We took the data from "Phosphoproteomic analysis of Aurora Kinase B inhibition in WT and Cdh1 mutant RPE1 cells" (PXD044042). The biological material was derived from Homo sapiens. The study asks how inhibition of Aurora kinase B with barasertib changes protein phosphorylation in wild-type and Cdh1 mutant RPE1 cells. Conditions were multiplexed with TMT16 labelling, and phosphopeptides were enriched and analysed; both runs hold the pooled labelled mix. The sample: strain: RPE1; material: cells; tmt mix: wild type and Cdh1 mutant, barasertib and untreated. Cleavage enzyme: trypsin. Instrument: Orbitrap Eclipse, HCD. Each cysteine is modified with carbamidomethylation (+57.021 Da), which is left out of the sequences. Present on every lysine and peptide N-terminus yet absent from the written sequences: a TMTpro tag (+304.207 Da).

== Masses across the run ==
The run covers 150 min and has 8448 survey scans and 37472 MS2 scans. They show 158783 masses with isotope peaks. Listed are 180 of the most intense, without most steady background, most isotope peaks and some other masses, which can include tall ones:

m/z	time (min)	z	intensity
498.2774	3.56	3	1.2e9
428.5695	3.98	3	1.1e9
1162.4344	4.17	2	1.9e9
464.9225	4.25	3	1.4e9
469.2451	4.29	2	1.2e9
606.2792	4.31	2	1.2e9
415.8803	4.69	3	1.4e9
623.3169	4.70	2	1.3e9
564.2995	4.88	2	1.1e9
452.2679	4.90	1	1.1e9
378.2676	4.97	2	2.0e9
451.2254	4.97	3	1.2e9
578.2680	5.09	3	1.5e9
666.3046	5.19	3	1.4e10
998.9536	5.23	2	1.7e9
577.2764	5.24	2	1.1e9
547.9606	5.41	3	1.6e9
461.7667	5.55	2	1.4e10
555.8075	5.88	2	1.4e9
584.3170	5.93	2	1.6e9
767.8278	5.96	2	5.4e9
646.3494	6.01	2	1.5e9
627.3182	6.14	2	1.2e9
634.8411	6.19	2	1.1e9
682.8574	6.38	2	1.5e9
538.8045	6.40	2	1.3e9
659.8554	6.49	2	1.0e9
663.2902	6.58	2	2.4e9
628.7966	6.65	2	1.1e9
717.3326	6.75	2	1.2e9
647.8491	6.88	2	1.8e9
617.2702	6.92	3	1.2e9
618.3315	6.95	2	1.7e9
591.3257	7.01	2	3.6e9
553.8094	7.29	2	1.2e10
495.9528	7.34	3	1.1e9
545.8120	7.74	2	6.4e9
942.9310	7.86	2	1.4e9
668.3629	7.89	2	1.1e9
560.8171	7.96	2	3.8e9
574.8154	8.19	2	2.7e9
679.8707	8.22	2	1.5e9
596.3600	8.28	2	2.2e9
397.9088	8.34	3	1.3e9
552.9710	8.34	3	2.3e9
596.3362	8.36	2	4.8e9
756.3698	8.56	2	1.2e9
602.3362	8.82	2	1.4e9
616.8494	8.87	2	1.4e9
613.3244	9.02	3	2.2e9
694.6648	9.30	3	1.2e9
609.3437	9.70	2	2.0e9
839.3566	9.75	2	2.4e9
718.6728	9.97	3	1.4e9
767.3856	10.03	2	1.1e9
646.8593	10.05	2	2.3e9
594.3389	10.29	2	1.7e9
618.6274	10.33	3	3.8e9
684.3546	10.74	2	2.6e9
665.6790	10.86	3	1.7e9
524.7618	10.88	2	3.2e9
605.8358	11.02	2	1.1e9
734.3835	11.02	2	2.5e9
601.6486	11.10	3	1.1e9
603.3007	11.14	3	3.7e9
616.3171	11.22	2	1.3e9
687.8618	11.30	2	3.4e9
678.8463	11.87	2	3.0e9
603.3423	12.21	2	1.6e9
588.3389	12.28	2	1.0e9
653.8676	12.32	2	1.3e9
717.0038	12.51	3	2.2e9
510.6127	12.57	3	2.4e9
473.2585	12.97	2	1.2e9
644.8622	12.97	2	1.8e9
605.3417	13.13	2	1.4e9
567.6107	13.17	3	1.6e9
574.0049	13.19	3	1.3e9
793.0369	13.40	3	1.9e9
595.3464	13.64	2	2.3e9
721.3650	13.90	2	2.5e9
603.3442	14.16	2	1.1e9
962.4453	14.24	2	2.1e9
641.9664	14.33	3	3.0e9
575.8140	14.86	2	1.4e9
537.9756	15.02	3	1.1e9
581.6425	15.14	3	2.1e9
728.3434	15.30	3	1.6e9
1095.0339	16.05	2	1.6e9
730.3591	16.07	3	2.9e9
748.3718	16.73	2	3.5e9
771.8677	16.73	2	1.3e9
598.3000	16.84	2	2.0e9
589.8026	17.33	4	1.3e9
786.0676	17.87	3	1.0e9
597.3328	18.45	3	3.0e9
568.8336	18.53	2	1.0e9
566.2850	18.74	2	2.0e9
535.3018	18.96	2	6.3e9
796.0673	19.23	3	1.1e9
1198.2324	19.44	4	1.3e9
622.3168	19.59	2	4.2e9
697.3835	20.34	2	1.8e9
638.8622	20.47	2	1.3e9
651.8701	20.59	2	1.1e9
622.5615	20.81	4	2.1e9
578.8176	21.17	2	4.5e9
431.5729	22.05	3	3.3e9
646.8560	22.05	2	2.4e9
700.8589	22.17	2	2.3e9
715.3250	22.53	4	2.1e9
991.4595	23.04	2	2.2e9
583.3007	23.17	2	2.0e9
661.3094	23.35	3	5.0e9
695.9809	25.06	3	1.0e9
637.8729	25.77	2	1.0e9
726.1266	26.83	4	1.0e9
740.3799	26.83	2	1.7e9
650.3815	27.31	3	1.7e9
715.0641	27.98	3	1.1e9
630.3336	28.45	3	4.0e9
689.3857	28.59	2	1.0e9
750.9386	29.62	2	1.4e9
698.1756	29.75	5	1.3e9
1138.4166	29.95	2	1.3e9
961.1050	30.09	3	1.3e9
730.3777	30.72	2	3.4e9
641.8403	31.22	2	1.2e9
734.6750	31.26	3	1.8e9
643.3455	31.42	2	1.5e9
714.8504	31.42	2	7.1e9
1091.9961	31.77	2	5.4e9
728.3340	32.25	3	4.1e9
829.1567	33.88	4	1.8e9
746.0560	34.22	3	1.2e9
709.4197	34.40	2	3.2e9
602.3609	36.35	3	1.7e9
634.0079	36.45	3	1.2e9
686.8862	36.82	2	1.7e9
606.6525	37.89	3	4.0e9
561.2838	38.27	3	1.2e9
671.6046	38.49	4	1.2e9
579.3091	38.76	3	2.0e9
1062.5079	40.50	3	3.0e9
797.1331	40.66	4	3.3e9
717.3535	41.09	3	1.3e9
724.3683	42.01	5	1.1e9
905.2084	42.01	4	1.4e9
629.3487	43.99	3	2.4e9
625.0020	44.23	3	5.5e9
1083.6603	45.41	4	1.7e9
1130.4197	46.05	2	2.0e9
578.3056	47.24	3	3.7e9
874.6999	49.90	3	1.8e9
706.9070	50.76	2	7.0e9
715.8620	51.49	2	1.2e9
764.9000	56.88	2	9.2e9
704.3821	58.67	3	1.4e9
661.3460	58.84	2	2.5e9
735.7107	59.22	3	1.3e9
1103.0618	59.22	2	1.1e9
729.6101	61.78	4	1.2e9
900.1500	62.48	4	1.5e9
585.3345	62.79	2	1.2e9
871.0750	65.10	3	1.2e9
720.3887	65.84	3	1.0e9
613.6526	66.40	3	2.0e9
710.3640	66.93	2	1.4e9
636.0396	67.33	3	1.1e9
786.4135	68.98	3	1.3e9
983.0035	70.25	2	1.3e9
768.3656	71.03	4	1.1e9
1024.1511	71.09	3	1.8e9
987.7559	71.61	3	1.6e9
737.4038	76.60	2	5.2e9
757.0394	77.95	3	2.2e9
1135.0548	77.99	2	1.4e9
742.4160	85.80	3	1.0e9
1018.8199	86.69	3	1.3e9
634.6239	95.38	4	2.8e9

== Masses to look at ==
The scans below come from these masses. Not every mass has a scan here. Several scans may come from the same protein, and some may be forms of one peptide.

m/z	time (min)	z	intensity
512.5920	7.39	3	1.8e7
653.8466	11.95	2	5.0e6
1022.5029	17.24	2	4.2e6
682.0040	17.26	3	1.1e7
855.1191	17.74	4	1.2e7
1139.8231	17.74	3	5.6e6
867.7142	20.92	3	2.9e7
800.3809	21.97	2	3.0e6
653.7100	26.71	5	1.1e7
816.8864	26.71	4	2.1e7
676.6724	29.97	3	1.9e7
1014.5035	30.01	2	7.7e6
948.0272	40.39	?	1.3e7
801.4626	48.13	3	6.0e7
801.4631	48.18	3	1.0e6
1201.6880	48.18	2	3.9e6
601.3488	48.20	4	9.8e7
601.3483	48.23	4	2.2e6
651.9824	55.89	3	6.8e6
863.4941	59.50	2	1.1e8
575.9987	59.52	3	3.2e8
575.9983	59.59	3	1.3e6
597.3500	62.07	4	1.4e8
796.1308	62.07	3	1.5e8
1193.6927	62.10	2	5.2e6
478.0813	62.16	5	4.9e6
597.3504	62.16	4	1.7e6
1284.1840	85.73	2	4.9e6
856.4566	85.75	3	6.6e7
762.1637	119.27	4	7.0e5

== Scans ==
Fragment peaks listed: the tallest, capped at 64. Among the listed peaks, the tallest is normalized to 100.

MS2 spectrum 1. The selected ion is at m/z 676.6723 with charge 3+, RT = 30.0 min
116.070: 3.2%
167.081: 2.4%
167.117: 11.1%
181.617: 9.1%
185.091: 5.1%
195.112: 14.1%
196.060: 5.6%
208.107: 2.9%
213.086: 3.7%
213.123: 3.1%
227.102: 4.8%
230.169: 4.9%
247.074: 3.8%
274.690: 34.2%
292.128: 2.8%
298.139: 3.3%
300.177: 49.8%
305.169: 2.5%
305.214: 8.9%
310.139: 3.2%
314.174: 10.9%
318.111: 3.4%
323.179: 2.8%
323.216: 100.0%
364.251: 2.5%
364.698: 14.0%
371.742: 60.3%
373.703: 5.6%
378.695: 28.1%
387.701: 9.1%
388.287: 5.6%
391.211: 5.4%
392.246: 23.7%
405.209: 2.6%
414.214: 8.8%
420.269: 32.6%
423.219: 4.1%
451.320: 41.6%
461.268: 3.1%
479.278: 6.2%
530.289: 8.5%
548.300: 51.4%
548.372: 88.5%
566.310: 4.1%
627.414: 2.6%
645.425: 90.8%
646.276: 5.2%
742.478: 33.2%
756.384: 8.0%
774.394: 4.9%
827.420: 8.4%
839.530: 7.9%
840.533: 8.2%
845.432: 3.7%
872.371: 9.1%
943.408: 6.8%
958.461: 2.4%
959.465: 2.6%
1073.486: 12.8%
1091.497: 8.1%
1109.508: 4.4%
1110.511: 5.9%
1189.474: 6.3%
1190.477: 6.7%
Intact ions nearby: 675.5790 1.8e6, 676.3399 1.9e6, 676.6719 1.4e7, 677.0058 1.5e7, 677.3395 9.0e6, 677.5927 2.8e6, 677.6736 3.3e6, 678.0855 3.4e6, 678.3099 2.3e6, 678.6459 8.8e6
Annotation: 451.320 is y1 | 548.372 is y2 | 274.690 is y2²⁺ | 645.425 is y3 | 323.216 is y3²⁺ | 742.478 is y4 | 371.742 is y4²⁺ | 839.530 is y5 | 420.269 is y5²⁺ | 392.246 is b1 | 479.278 is b2 | 646.276 is b3 | 872.371 is b5 | 943.408 is b6 | 1189.474 is b8 | 627.414 is y3-H2O | 461.268 is b2-H2O | 548.300 is b3-H3PO4 | 774.394 is b5-H3PO4 | 845.432 is b6-H3PO4 | 1091.497 is b8-H3PO4 | 364.251 is a1 | 167.117 is internal-PP-CO | 185.091 is internal-DP-CO | 195.112 is internal-PP | 213.086 is internal-DP | 227.102 is internal-PE | 247.074 is internal-MD | 298.139 is internal-PEA | 310.139 is internal-DPP | 318.111 is internal-AMD | 305.214 is whole tag | 840.533 is y5 isotope | 1190.477 is b8 isotope
Peptide call: SSS(+79.97)PEAMDPPPPK
Confidence in the match: near certain, 98%
Also possible: -

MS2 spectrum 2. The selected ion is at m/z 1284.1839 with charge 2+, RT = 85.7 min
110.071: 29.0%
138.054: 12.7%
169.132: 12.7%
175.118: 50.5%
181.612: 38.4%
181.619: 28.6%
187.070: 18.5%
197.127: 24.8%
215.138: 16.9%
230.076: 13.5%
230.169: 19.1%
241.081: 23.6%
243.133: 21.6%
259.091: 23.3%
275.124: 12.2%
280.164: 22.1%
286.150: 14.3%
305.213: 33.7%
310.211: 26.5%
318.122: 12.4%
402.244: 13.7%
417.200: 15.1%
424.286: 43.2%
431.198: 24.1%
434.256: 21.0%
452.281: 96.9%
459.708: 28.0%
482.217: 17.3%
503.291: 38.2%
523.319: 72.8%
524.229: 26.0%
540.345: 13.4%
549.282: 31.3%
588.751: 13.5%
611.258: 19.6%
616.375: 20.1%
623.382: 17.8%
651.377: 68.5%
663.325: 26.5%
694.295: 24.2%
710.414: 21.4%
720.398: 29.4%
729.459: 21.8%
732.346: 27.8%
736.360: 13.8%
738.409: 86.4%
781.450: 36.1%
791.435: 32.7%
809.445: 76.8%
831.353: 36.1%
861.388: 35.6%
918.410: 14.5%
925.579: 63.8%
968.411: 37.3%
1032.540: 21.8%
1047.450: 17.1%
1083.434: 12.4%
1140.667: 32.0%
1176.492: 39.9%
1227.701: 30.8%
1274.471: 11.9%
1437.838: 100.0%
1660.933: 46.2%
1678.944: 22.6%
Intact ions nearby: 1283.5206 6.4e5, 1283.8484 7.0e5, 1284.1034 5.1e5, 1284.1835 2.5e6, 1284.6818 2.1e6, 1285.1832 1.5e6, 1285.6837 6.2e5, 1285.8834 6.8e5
Annotation: 175.118 is y1 | 402.244 is y3 | 503.291 is y4 | 616.375 is y5 | 729.459 is y6 | 925.579 is y8 | 1140.667 is y10 | 1227.701 is y11 | 1437.838 is y13 | 452.281 is b1 | 523.319 is b2 | 651.377 is b3 | 738.409 is b4 | 809.445 is b5 | 286.150 is y2-NH3 | 710.414 is y13-H2O²⁺ | 1660.933 is y16-H3PO4 | 720.398 is b4-H2O | 791.435 is b5-H2O | 1032.540 is b8-H3PO4 | 424.286 is a1 | 623.382 is a3 | 781.450 is a5 | 169.132 is internal-PV-CO | 197.127 is internal-PV | 215.138 is internal-IT | 310.211 is internal-PVL | 305.213 is whole tag
Peptide call: FAQSAPGS(+79.97)PLSSQPVLITVQR
Confidence in the match: near certain, 99%
Also possible: -

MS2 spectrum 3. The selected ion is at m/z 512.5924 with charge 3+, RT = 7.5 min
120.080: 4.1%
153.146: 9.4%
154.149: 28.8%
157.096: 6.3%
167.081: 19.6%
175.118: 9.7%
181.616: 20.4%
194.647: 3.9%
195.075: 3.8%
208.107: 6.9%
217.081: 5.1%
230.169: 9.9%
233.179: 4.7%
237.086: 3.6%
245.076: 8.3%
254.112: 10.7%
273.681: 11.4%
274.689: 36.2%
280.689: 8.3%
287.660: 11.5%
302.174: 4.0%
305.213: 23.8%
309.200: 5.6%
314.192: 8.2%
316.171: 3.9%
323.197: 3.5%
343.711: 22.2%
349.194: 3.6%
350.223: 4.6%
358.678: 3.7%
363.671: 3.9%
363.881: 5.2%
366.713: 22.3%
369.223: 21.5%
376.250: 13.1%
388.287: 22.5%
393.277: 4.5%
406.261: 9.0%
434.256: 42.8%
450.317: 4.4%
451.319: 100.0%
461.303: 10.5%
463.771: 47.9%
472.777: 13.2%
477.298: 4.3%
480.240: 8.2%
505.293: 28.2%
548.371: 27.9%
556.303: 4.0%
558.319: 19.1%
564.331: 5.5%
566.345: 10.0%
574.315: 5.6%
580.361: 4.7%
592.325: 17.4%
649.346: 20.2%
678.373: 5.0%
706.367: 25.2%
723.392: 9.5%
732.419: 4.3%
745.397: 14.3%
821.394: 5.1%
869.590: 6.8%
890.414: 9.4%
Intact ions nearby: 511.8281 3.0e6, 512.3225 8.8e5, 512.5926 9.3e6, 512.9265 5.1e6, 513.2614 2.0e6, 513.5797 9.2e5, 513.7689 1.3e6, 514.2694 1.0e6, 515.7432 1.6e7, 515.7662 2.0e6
Annotation: 451.319 is y1 | 548.371 is y2 | 274.689 is y2²⁺ | 434.256 is b1 | 505.293 is b2 | 592.325 is b3 | 649.346 is b4 | 706.367 is b5 | 821.394 is b6 | 309.200 is y3-H3PO4²⁺ | 732.419 is y4-H3PO4 | 366.713 is y4-H3PO4²⁺ | 574.315 is b3-H2O | 890.414 is b7-H3PO4 | 406.261 is a1 | 477.298 is a2 | 564.331 is a3 | 678.373 is a5 | 305.213 is whole tag
Peptide call: EASGGDS(+79.97)PK
Confidence in the match: near certain, 99%
Also possible: -

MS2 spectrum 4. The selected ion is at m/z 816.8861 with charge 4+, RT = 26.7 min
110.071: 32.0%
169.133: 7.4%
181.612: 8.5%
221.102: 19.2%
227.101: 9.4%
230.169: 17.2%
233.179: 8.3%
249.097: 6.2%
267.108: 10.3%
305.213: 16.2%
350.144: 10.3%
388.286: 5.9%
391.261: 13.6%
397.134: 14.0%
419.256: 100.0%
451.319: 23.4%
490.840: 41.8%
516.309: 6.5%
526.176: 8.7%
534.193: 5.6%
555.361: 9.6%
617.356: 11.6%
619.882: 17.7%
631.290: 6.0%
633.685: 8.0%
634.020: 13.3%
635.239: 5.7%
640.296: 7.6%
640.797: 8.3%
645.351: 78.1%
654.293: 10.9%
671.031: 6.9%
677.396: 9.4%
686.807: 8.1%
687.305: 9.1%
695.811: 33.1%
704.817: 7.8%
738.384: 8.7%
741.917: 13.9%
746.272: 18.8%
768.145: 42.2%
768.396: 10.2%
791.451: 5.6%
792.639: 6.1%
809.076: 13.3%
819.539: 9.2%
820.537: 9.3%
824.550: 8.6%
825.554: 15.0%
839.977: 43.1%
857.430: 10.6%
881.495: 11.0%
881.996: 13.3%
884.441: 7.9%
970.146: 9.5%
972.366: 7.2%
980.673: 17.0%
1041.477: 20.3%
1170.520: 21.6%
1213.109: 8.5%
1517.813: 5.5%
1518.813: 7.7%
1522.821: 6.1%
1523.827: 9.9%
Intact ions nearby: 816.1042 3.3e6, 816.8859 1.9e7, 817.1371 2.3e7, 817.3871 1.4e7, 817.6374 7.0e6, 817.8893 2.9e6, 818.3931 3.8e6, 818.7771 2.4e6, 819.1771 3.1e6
Annotation: 451.319 is y1 | 980.673 is y3 | 490.840 is y3²⁺ | 555.361 is y4²⁺ | 619.882 is y5²⁺ | 677.396 is y6²⁺ | 741.917 is y7²⁺ | 791.451 is y8²⁺ | 839.977 is y9²⁺ | 419.256 is b1 | 516.309 is b2 | 645.351 is b3 | 857.430 is b5 | 881.495 is y10-H3PO4²⁺ | 1041.477 is b7-H3PO4 | 1170.520 is b8-H3PO4 | 654.293 is b9-H3PO4²⁺ | 391.261 is a1 | 617.356 is a3 | 227.101 is internal-PE | 249.097 is internal-EH-H2O | 267.108 is internal-EH | 110.071 is Imm-H | 305.213 is whole tag | 881.996 is y10-H3PO4²⁺ isotope
Peptide call: NPEPDS(+79.97)DEHT(+79.97)PVEDEEPKK
Confidence in the match: near certain, 99%
Also possible: -

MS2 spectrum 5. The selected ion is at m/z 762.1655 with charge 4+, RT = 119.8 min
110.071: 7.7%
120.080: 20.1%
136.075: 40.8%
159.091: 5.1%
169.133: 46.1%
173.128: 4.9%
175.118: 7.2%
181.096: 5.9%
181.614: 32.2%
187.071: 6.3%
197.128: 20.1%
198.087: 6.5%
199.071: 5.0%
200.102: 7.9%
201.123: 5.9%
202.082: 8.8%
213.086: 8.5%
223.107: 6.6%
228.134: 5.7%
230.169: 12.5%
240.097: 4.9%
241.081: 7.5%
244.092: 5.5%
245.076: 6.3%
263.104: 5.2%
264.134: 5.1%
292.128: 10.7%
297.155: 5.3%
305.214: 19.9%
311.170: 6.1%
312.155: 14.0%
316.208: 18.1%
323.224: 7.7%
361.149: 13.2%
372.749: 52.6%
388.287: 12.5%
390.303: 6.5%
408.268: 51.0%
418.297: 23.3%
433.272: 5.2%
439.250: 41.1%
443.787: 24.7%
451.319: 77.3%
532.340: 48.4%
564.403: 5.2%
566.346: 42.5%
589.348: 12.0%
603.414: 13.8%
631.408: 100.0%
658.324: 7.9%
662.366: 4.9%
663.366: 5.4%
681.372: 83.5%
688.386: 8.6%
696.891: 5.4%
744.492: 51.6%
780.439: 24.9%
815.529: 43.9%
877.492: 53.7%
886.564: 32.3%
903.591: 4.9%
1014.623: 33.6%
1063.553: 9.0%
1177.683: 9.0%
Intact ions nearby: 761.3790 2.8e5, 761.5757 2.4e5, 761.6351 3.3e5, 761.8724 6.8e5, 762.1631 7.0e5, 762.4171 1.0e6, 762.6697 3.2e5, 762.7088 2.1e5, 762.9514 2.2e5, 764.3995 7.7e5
Annotation: 451.319 is y1 | 566.346 is y2 | 681.372 is y3 | 780.439 is y4 | 877.492 is y5 | 439.250 is y5²⁺ | 1063.553 is y7 | 418.297 is b1 | 532.340 is b2 | 631.408 is b3 | 744.492 is b4 | 815.529 is b5 | 886.564 is b6 | 1014.623 is b7 | 1177.683 is b8 | 663.366 is y3-H2O | 390.303 is a1 | 603.414 is a3 | 169.133 is internal-PV-CO | 173.128 is internal-SL-CO | 187.071 is internal-GE | 197.128 is internal-PV | 200.102 is internal-AQ | 201.123 is internal-SL | 202.082 is internal-NS | 228.134 is internal-LN | 264.134 is internal-QY-CO | 292.128 is internal-QY | 312.155 is internal-PVD | 136.075 is Imm-Y | 305.214 is whole tag
Peptide call: INVLAAQYQSLLNSYGEPVDDK
Confidence in the match: near certain, 99%
Also possible: -

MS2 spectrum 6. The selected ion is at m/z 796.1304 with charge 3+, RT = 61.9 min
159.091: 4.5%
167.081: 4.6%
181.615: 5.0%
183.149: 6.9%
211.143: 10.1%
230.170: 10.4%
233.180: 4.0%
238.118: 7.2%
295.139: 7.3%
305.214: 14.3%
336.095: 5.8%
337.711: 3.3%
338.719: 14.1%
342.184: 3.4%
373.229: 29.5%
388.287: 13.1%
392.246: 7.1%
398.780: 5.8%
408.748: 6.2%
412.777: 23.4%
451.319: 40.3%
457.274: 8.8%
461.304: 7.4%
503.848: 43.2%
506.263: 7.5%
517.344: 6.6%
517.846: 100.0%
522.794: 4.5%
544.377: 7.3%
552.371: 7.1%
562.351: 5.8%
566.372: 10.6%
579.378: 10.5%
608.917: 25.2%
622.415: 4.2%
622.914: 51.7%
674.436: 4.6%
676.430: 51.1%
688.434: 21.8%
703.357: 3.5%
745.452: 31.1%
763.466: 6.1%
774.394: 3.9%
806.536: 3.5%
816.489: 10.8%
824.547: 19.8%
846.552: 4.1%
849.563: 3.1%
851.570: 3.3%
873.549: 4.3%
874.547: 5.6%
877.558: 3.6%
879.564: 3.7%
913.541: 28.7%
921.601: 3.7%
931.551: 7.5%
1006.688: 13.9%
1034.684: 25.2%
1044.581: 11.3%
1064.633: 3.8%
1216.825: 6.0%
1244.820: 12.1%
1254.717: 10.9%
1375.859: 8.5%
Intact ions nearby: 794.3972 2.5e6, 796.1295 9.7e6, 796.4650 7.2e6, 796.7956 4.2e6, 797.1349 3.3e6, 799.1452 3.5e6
Annotation: 451.319 is y1 | 579.378 is y2 | 676.430 is y3 | 338.719 is y3²⁺ | 506.263 is y6²⁺ | 392.246 is b1 | 824.547 is b2 | 412.777 is b2²⁺ | 921.601 is b3 | 461.304 is b3²⁺ | 1034.684 is b4 | 517.846 is b4²⁺ | 566.372 is b5²⁺ | 1244.820 is b6 | 622.914 is b6²⁺ | 1375.859 is b7 | 688.434 is b7²⁺ | 562.351 is y2-NH3 | 745.452 is y4-H3PO4 | 373.229 is y4-H3PO4²⁺ | 816.489 is y5-H3PO4 | 408.748 is y5-H3PO4²⁺ | 913.541 is y6-H3PO4 | 457.274 is y6-H3PO4²⁺ | 1044.581 is y7-H3PO4 | 522.794 is y7-H3PO4²⁺ | 1254.717 is y9-H3PO4 | 806.536 is b2-H2O | 1006.688 is a4 | 1216.825 is a6 | 763.466 is p-H3PO4³⁺ | 183.149 is internal-PI-CO | 211.143 is internal-PI | 336.095 is internal-PAS(+79.97) | 342.184 is internal-PIM | 305.214 is whole tag
Peptide call: SKPIPIMPAS(+79.97)PQK
Confidence in the match: near certain, 99%
Also possible: -

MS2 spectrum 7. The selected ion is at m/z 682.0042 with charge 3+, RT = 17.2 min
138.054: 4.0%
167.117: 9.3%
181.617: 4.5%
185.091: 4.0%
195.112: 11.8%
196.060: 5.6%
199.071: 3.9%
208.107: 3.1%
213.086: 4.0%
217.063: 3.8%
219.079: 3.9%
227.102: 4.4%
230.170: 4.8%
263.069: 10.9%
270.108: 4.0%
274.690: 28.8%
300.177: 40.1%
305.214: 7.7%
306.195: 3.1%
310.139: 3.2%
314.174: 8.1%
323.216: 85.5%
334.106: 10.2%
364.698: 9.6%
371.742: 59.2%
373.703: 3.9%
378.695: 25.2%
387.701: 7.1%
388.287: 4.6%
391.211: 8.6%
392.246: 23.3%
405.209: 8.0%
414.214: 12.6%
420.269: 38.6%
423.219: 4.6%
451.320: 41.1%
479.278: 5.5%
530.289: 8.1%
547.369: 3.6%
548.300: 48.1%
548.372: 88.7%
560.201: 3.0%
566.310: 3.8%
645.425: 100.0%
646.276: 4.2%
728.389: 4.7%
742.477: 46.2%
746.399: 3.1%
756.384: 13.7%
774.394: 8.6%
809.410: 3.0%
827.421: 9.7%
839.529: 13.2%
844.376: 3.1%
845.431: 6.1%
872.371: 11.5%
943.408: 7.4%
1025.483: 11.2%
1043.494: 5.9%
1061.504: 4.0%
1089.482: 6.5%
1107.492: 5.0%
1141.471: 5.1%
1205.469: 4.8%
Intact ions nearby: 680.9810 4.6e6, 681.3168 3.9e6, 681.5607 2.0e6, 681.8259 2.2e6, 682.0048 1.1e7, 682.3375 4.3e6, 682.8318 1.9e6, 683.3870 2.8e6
Compared with scan 1, this peptide measures about 16.00 Da heavier. The peaks in common include scan 1's y2, y2²⁺, y3, y3²⁺, y4, y4²⁺, y5 and y5²⁺. Shifted by that mass: that scan's b8 to 1205.469.
Annotation: 451.320 is y1 | 548.372 is y2 | 274.690 is y2²⁺ | 645.425 is y3 | 323.216 is y3²⁺ | 742.477 is y4 | 371.742 is y4²⁺ | 839.529 is y5 | 420.269 is y5²⁺ | 392.246 is b1 | 479.278 is b2 | 646.276 is b3 | 872.371 is b5 | 943.408 is b6 | 1205.469 is b8 | 548.300 is b3-H3PO4 | 774.394 is b5-H3PO4 | 845.431 is b6-H3PO4 | 1107.492 is b8-H3PO4 | 1141.471 is b8-CH4SO | 844.376 is a5 | 167.117 is internal-PP-CO | 185.091 is internal-DP-CO | 195.112 is internal-PP | 213.086 is internal-DP | 219.079 is internal-AM(+15.99) | 227.102 is internal-PE | 263.069 is internal-M(+15.99)D | 310.139 is internal-DPP | 334.106 is internal-AM(+15.99)D | 560.201 is internal-PEAM(+15.99)D | 305.214 is whole tag
Peptide call: SSS(+79.97)PEAM(+15.99)DPPPPK
Confidence in the match: near certain, 98%
Also possible: -

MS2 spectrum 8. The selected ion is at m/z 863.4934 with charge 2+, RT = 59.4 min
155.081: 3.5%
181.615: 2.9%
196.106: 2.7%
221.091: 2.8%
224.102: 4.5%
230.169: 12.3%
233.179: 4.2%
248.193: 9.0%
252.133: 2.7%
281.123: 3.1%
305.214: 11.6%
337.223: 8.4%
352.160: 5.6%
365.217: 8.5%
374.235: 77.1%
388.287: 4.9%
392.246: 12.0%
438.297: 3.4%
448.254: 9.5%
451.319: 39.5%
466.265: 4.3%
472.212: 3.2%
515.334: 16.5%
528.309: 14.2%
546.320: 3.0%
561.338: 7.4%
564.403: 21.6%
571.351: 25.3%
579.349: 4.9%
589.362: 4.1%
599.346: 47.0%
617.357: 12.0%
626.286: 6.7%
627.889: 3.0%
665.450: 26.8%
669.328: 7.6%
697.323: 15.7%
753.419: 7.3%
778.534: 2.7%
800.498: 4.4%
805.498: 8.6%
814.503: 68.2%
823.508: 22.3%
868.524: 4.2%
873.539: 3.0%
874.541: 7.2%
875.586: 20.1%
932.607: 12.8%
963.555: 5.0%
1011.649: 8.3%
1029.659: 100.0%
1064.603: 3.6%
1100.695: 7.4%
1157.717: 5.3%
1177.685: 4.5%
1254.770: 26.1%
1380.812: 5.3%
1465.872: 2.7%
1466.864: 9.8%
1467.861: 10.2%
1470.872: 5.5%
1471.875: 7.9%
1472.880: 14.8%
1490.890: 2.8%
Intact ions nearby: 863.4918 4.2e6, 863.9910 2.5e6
Annotation: 451.319 is y1 | 564.403 is y2 | 665.450 is y3 | 778.534 is y4 | 875.586 is y5 | 438.297 is y5²⁺ | 932.607 is y6 | 1029.659 is y7 | 515.334 is y7²⁺ | 1100.695 is y8 | 1157.717 is y9 | 1254.770 is y10 | 627.889 is y10²⁺ | 472.212 is b1 | 626.286 is b3 | 697.323 is b4 | 1011.649 is y7-H2O | 528.309 is b3-H3PO4 | 599.346 is b4-H3PO4 | 753.419 is b6-H3PO4 | 963.555 is b8-H3PO4 | 1064.603 is b9-H3PO4 | 1177.685 is b10-H3PO4 | 669.328 is a4 | 814.503 is p-H3PO4²⁺ | 155.081 is internal-PG | 252.133 is internal-PGP | 365.217 is internal-PGPL | 466.265 is internal-PGPLT | 579.349 is internal-PGPLTL | 305.214 is whole tag
Peptide call: S(+79.97)PGAPGPLTLK
Confidence in the match: near certain, 99%
Also possible: -

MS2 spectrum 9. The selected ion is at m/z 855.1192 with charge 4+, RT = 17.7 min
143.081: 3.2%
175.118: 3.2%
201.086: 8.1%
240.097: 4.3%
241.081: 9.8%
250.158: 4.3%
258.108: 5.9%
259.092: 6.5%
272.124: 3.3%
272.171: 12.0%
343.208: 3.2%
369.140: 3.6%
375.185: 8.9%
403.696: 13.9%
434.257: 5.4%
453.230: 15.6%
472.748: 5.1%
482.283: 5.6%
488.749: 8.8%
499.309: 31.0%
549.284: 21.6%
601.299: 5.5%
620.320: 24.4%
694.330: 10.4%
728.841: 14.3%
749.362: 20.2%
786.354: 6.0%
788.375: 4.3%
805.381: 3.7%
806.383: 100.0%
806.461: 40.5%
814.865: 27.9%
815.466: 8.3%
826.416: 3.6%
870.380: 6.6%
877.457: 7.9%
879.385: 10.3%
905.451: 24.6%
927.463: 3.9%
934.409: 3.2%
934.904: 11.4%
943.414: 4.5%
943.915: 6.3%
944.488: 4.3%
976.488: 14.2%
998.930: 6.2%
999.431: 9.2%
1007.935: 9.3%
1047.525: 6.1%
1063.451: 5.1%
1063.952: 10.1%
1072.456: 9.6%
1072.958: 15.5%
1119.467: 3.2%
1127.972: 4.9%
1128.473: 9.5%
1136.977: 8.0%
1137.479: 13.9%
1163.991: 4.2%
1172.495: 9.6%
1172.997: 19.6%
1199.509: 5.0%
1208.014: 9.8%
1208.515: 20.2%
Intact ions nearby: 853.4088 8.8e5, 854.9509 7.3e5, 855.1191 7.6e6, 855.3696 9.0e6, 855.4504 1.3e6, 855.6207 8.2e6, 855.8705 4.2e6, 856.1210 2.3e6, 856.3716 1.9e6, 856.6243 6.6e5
Annotation: 175.118 is y1 | 272.171 is y2 | 499.309 is y4 | 250.158 is y4²⁺ | 944.488 is y9 | 472.748 is y9²⁺ | 601.299 is y11²⁺ | 694.330 is y13²⁺ | 434.257 is b1 | 549.284 is b2 | 620.320 is b3 | 749.362 is b4 | 806.383 is b5 | 905.451 is b6 | 976.488 is b7 | 1047.525 is b8 | 482.283 is y4-NH3 | 826.416 is y8-NH3 | 927.463 is y9-NH3 | 728.841 is y14-H3PO4²⁺ | 786.354 is y15-H3PO4²⁺ | 814.865 is y16-H3PO4²⁺ | 879.385 is y17-H3PO4²⁺ | 943.414 is y18-H3PO4²⁺ | 1007.935 is y19-H3PO4²⁺ | 1072.456 is y20-H3PO4²⁺ | 1136.977 is y21-H3PO4²⁺ | 1172.495 is y22-H3PO4²⁺ | 1208.014 is y23-H3PO4²⁺ | 788.375 is b5-H2O | 877.457 is a6 | 143.081 is internal-AA | 201.086 is internal-AE | 240.097 is internal-EQ-H2O | 241.081 is internal-EE-H2O | 258.108 is internal-EQ | 259.092 is internal-EE | 272.124 is internal-AAE | 943.915 is y18-H3PO4²⁺ isotope | 1072.958 is y20-H3PO4²⁺ isotope | 1137.479 is y21-H3PO4²⁺ isotope | 1172.997 is y22-H3PO4²⁺ isotope | 1208.515 is y23-H3PO4²⁺ isotope
Peptide call: EDAEGVAAEEEQEGDS(+79.97)GEQETGATDARPR
Confidence in the match: near certain, 99%
Also possible: -

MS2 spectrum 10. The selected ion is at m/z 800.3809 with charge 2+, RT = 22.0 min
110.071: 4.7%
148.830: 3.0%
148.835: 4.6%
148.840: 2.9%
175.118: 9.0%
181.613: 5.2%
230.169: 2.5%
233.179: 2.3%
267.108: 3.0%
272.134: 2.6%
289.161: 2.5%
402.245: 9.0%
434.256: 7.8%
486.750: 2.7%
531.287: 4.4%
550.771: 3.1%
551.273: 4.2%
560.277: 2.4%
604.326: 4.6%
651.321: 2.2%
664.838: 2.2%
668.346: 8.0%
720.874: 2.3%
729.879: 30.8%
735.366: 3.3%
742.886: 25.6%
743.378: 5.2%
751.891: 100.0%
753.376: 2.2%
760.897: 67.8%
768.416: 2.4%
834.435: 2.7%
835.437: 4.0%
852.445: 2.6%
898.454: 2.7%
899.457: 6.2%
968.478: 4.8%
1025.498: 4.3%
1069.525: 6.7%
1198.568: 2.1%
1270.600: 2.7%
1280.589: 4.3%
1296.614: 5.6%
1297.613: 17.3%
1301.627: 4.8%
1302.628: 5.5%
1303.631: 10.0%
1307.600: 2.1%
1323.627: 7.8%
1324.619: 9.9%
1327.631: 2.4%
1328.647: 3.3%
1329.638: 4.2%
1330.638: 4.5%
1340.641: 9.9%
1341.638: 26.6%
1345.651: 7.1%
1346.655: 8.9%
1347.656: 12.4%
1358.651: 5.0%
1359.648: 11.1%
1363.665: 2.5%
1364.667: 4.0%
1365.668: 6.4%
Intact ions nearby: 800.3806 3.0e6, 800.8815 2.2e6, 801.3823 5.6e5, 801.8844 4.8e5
Annotation: 175.118 is y1 | 289.161 is y2 | 402.245 is y3 | 531.287 is y4 | 668.346 is y5 | 898.454 is y7 | 434.256 is b1 | 272.134 is y2-NH3 | 651.321 is y5-NH3 | 604.326 is b3-H3PO4 | 735.366 is b4-H3PO4 | 834.435 is b5-H3PO4 | 550.771 is b7-H3PO4²⁺ | 110.071 is Imm-H | 551.273 is b7-H3PO4²⁺ isotope
Peptide call: ETS(+79.97)MVHELNR
Confidence in the match: likely, 65%
Also possible: ET(+79.97)SMVHELNR, long shot, 25%
The site of the modification is ambiguous.

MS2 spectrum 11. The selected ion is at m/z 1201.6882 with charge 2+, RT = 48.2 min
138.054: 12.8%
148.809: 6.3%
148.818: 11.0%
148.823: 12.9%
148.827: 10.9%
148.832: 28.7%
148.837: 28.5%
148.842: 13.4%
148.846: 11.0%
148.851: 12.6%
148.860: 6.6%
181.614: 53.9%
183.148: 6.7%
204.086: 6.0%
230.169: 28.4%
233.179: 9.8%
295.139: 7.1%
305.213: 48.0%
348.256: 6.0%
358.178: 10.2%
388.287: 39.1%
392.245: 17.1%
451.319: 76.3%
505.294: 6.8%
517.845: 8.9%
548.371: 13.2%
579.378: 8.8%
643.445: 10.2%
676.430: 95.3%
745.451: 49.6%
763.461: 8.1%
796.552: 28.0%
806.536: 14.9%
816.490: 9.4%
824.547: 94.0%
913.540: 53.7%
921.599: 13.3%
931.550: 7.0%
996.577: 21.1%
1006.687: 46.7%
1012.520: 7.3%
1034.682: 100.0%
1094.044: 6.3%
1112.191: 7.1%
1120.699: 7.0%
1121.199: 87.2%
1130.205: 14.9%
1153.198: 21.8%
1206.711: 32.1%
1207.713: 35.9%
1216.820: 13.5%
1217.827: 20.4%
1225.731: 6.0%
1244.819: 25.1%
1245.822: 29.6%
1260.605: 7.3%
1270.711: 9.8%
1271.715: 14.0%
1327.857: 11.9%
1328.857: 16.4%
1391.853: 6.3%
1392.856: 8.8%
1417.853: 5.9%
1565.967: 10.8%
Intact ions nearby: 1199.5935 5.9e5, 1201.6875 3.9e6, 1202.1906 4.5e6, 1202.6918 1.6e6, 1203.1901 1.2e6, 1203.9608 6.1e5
Against scan 6, this peptide measures about 15.99 Da heavier. The peaks in common include that scan's b1, b2, b3, b4, b6, y1, y2 and y3. Shifted by that mass: that scan's b7 to 1391.853.
Annotation: 451.319 is y1 | 579.378 is y2 | 676.430 is y3 | 392.245 is b1 | 824.547 is b2 | 921.599 is b3 | 1034.682 is b4 | 1244.819 is b6 | 1391.853 is b7 | 745.451 is y4-H3PO4 | 816.490 is y5-H3PO4 | 913.540 is y6-H3PO4 | 1270.711 is y9-H3PO4 | 806.536 is b2-H2O | 1327.857 is b7-CH4SO | 796.552 is a2 | 1006.687 is a4 | 1216.820 is a6 | 358.178 is internal-PIM(+15.99) | 643.445 is internal-KPI | 305.213 is whole tag | 1245.822 is b6 isotope | 1271.715 is y9-H3PO4 isotope | 1328.857 is b7-CH4SO isotope | 1392.856 is b7 isotope
Peptide call: SKPIPIM(+15.99)PAS(+79.97)PQK
Confidence in the match: near certain, 99%
Also possible: -

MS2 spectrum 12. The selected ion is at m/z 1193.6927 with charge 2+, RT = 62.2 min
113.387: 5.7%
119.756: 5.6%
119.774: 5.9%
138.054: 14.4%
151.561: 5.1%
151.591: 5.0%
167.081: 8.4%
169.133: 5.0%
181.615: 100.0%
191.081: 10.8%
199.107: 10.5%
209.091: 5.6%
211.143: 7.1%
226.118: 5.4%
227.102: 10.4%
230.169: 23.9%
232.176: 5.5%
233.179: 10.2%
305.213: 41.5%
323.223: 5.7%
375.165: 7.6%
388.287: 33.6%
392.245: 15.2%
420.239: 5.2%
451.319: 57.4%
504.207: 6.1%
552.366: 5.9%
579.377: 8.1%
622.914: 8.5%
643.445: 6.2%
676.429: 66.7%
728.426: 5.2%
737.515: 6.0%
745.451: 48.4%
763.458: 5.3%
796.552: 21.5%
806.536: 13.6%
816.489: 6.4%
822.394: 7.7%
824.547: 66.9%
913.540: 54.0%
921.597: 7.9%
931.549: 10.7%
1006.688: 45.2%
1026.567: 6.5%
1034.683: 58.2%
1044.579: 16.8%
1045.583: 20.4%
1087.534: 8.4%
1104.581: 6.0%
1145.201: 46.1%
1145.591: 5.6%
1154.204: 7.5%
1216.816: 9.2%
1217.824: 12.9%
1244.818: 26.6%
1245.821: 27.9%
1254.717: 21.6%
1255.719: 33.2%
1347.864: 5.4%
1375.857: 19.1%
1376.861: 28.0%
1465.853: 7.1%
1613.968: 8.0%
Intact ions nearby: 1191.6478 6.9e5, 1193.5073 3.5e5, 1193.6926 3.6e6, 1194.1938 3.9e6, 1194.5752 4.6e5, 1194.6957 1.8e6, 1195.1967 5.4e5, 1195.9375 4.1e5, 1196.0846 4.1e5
Same neutral mass as scan 6, at another charge and at about the same time. Shared peaks include that scan's b3, b4, b6, b6²⁺, b7, y1, y2 and y3.
Annotation: 451.319 is y1 | 579.377 is y2 | 676.429 is y3 | 392.245 is b1 | 824.547 is b2 | 921.597 is b3 | 1034.683 is b4 | 1244.818 is b6 | 622.914 is b6²⁺ | 1375.857 is b7 | 745.451 is y4-H3PO4 | 816.489 is y5-H3PO4 | 913.540 is y6-H3PO4 | 1044.579 is y7-H3PO4 | 1254.717 is y9-H3PO4 | 806.536 is b2-H2O | 796.552 is a2 | 1006.688 is a4 | 1216.816 is a6 | 1347.864 is a7 | 211.143 is internal-PI | 226.118 is internal-PQ | 643.445 is internal-KPI | 305.213 is whole tag | 1045.583 is y7-H3PO4 isotope | 1217.824 is a6 isotope | 1245.821 is b6 isotope | 1255.719 is y9-H3PO4 isotope | 1376.861 is b7 isotope
Peptide call: SKPIPIMPAS(+79.97)PQK
Confidence in the match: near certain, 99%
Also possible: -

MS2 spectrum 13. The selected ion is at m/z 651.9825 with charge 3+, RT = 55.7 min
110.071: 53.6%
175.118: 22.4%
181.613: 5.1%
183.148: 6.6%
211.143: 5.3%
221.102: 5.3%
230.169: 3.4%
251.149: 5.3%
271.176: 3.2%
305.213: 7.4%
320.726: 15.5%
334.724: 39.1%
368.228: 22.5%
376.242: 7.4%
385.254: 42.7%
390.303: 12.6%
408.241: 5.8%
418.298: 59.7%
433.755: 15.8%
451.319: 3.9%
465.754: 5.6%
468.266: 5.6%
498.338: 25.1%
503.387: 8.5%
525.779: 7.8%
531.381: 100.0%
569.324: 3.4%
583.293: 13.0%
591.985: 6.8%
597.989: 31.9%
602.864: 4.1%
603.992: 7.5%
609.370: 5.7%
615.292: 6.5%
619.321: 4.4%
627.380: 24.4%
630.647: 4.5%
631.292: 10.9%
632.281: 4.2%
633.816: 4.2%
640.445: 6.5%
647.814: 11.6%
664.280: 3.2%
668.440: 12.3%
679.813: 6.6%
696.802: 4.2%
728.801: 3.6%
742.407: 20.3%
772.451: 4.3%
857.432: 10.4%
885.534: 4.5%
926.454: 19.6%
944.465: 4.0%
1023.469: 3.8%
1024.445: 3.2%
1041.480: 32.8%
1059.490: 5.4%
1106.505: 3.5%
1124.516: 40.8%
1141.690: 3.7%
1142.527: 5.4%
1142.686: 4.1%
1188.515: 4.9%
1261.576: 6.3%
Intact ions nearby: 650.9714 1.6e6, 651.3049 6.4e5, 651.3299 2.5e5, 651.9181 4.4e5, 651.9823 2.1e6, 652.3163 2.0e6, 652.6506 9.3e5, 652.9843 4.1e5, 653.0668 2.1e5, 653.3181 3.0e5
Annotation: 175.118 is y1 | 385.254 is y3 | 498.338 is y4 | 627.380 is y5 | 742.407 is y6 | 857.432 is y7 | 418.298 is b1 | 531.381 is b2 | 668.440 is b3 | 334.724 is b3²⁺ | 408.241 is b4²⁺ | 465.754 is b5²⁺ | 664.280 is b8²⁺ | 728.801 is b9²⁺ | 271.176 is y2-NH3 | 368.228 is y3-NH3 | 609.370 is y5-H2O | 926.454 is y8-H3PO4 | 1041.480 is y9-H3PO4 | 1188.515 is y10-H3PO4 | 615.292 is b8-H3PO4²⁺ | 679.813 is b9-H3PO4²⁺ | 390.303 is a1 | 503.387 is a2 | 640.445 is a3 | 619.321 is p-H3PO4³⁺ | 630.647 is p-CH4SO³⁺ | 183.148 is internal-IP-CO | 211.143 is internal-IP | 251.149 is internal-LH | 110.071 is Imm-H | 305.213 is whole tag
Peptide call: LLHM(+15.99)DS(+79.97)DDEIPIR
Confidence in the match: near certain, 99%
Also possible: -

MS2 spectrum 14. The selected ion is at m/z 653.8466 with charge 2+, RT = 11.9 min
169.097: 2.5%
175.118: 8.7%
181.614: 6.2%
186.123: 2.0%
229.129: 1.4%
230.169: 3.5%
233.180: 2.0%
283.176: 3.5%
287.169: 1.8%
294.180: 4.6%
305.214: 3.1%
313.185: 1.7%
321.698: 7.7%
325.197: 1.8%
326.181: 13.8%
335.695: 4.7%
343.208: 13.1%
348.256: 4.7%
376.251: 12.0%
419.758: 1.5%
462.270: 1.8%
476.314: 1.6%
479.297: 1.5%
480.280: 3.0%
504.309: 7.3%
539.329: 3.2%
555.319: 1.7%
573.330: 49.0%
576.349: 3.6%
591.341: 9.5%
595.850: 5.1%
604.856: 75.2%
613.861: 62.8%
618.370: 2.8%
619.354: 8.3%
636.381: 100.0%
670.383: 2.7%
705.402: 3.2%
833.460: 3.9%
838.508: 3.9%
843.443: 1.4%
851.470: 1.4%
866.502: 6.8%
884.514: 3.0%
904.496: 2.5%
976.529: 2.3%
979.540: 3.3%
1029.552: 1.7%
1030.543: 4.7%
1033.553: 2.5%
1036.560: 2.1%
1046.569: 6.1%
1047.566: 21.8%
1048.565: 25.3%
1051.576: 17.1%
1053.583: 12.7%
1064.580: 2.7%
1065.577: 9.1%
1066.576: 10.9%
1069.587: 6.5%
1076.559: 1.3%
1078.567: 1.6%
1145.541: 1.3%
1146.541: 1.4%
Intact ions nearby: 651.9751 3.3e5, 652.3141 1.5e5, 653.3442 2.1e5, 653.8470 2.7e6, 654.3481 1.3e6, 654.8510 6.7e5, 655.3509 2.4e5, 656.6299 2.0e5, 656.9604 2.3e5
Annotation: 175.118 is y1 | 343.208 is y3 | 539.329 is y5 | 636.381 is y6 | 376.251 is b1 | 504.309 is b2 | 229.129 is y2-NH3 | 325.197 is y3-H2O | 326.181 is y3-NH3 | 619.354 is y6-NH3 | 705.402 is y7-H3PO4 | 833.460 is y8-H3PO4 | 573.330 is b3-H3PO4 | 670.383 is b4-H3PO4 | 866.502 is b6-H3PO4 | 348.256 is a1 | 476.314 is a2 | 604.856 is p-H3PO4²⁺ | 169.097 is internal-PA | 294.180 is internal-PPV | 462.270 is internal-PPVPA | 305.214 is whole tag
Peptide call: AQS(+79.97)PPVPAR
Confidence in the match: near certain, 99%
Also possible: -

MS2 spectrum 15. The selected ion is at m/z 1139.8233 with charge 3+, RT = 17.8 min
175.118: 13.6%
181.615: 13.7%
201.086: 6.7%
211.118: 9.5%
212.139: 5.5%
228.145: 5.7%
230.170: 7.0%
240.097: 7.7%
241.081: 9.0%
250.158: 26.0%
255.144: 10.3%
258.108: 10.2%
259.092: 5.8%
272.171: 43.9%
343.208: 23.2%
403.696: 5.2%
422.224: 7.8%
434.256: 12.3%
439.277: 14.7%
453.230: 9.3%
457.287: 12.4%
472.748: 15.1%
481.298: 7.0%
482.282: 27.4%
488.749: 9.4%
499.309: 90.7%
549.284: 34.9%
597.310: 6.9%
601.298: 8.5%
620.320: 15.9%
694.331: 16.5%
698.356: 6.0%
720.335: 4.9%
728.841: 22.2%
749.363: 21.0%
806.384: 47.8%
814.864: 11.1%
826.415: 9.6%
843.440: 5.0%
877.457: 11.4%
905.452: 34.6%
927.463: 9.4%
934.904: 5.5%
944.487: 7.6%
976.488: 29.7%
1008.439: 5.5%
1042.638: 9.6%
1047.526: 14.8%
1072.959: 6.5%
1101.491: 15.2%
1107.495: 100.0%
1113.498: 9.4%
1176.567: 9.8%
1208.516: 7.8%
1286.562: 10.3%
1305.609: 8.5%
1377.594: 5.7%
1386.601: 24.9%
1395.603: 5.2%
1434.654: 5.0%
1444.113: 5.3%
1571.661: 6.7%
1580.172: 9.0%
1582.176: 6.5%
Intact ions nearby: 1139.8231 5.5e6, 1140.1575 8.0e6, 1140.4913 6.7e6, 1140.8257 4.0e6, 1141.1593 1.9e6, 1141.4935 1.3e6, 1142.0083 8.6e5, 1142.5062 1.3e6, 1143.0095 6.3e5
The same neutral mass as scan 9, in a different charge state and at about the same time. The peaks in common include that scan's y1, y2, y4, y4²⁺, y9, y9²⁺, y11²⁺ and y13²⁺.
Annotation: 175.118 is y1 | 272.171 is y2 | 499.309 is y4 | 250.158 is y4²⁺ | 843.440 is y8 | 422.224 is y8²⁺ | 944.487 is y9 | 472.748 is y9²⁺ | 601.298 is y11²⁺ | 694.331 is y13²⁺ | 434.256 is b1 | 549.284 is b2 | 620.320 is b3 | 749.363 is b4 | 806.384 is b5 | 905.452 is b6 | 976.488 is b7 | 1047.526 is b8 | 1176.567 is b9 | 1305.609 is b10 | 1434.654 is b11 | 255.144 is y2-NH3 | 481.298 is y4-H2O | 482.282 is y4-NH3 | 597.310 is y5-NH3 | 698.356 is y6-NH3 | 826.415 is y8-NH3 | 927.463 is y9-NH3 | 728.841 is y14-H3PO4²⁺ | 814.864 is y16-H3PO4²⁺ | 877.457 is a6 | 201.086 is internal-AE | 228.145 is internal-AR | 240.097 is internal-EQ-H2O | 241.081 is internal-EE-H2O | 258.108 is internal-EQ | 259.092 is internal-EE
Peptide call: EDAEGVAAEEEQEGDS(+79.97)GEQETGATDARPR
Confidence in the match: near certain, 99%
Also possible: -

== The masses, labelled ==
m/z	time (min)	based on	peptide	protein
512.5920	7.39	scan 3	EASGGDS(+79.97)PK	FOXK2
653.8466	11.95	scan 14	AQS(+79.97)PPVPAR	CSPP1
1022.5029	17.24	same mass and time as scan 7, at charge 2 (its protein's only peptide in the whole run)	SSS(+79.97)PEAM(+15.99)DPPPPK	ZNF580 (rests on one peptide)
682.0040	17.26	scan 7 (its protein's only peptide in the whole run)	SSS(+79.97)PEAM(+15.99)DPPPPK	ZNF580 (rests on one peptide)
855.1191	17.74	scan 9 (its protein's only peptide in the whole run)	EDAEGVAAEEEQEGDS(+79.97)GEQETGATDARPR	DNAJC1 (rests on one peptide)
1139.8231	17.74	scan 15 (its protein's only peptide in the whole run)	EDAEGVAAEEEQEGDS(+79.97)GEQETGATDARPR	DNAJC1 (rests on one peptide)
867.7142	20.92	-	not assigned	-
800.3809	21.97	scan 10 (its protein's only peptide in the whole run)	ETS(+79.97)MVHELNR (site uncertain)	SEC61A1 (rests on one peptide)
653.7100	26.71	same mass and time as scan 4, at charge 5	NPEPDS(+79.97)DEHT(+79.97)PVEDEEPKK	NKAP
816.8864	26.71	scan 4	NPEPDS(+79.97)DEHT(+79.97)PVEDEEPKK	NKAP
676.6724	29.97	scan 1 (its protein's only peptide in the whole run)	SSS(+79.97)PEAMDPPPPK	ZNF580 (rests on one peptide)
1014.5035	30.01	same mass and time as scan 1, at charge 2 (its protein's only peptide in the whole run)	SSS(+79.97)PEAMDPPPPK	ZNF580 (rests on one peptide)
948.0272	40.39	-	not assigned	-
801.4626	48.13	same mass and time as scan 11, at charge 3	SKPIPIM(+15.99)PAS(+79.97)PQK	DNM1L
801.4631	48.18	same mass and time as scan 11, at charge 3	SKPIPIM(+15.99)PAS(+79.97)PQK	DNM1L
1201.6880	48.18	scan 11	SKPIPIM(+15.99)PAS(+79.97)PQK	DNM1L
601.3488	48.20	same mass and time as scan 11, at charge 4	SKPIPIM(+15.99)PAS(+79.97)PQK	DNM1L
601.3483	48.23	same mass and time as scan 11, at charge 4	SKPIPIM(+15.99)PAS(+79.97)PQK	DNM1L
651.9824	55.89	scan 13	LLHM(+15.99)DS(+79.97)DDEIPIR	CSPP1
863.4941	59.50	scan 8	S(+79.97)PGAPGPLTLK	ZYX
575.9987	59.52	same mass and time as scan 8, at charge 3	S(+79.97)PGAPGPLTLK	ZYX
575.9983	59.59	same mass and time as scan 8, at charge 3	S(+79.97)PGAPGPLTLK	ZYX
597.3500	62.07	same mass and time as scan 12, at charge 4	SKPIPIMPAS(+79.97)PQK	DNM1L
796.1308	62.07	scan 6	SKPIPIMPAS(+79.97)PQK	DNM1L
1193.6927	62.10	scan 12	SKPIPIMPAS(+79.97)PQK	DNM1L
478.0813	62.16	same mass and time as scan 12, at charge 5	SKPIPIMPAS(+79.97)PQK	DNM1L
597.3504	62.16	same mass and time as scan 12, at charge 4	SKPIPIMPAS(+79.97)PQK	DNM1L
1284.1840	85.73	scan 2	FAQSAPGS(+79.97)PLSSQPVLITVQR	FOXK2
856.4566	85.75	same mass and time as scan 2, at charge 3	FAQSAPGS(+79.97)PLSSQPVLITVQR	FOXK2
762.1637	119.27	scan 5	INVLAAQYQSLLNSYGEPVDDK	DNM1L

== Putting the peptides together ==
- Scans 2 and 3: 2 peptides of Forkhead box protein K2 (FOXK2, Q01167). These scans cover residues 246-254 and 421-441 of its 660 residues.
- Scans 5, 6, 11 and 12: 2 peptides of Dynamin-1-like protein (DNM1L, O00429). These scans cover residues 308-329 and 607-619 of its 736 residues.
- Scans 13 and 14: 2 peptides of Centrosome and spindle pole-associated protein 1 (CSPP1, Q1MSJ5). These scans cover residues 918-926 and 961-973 of its 1256 residues.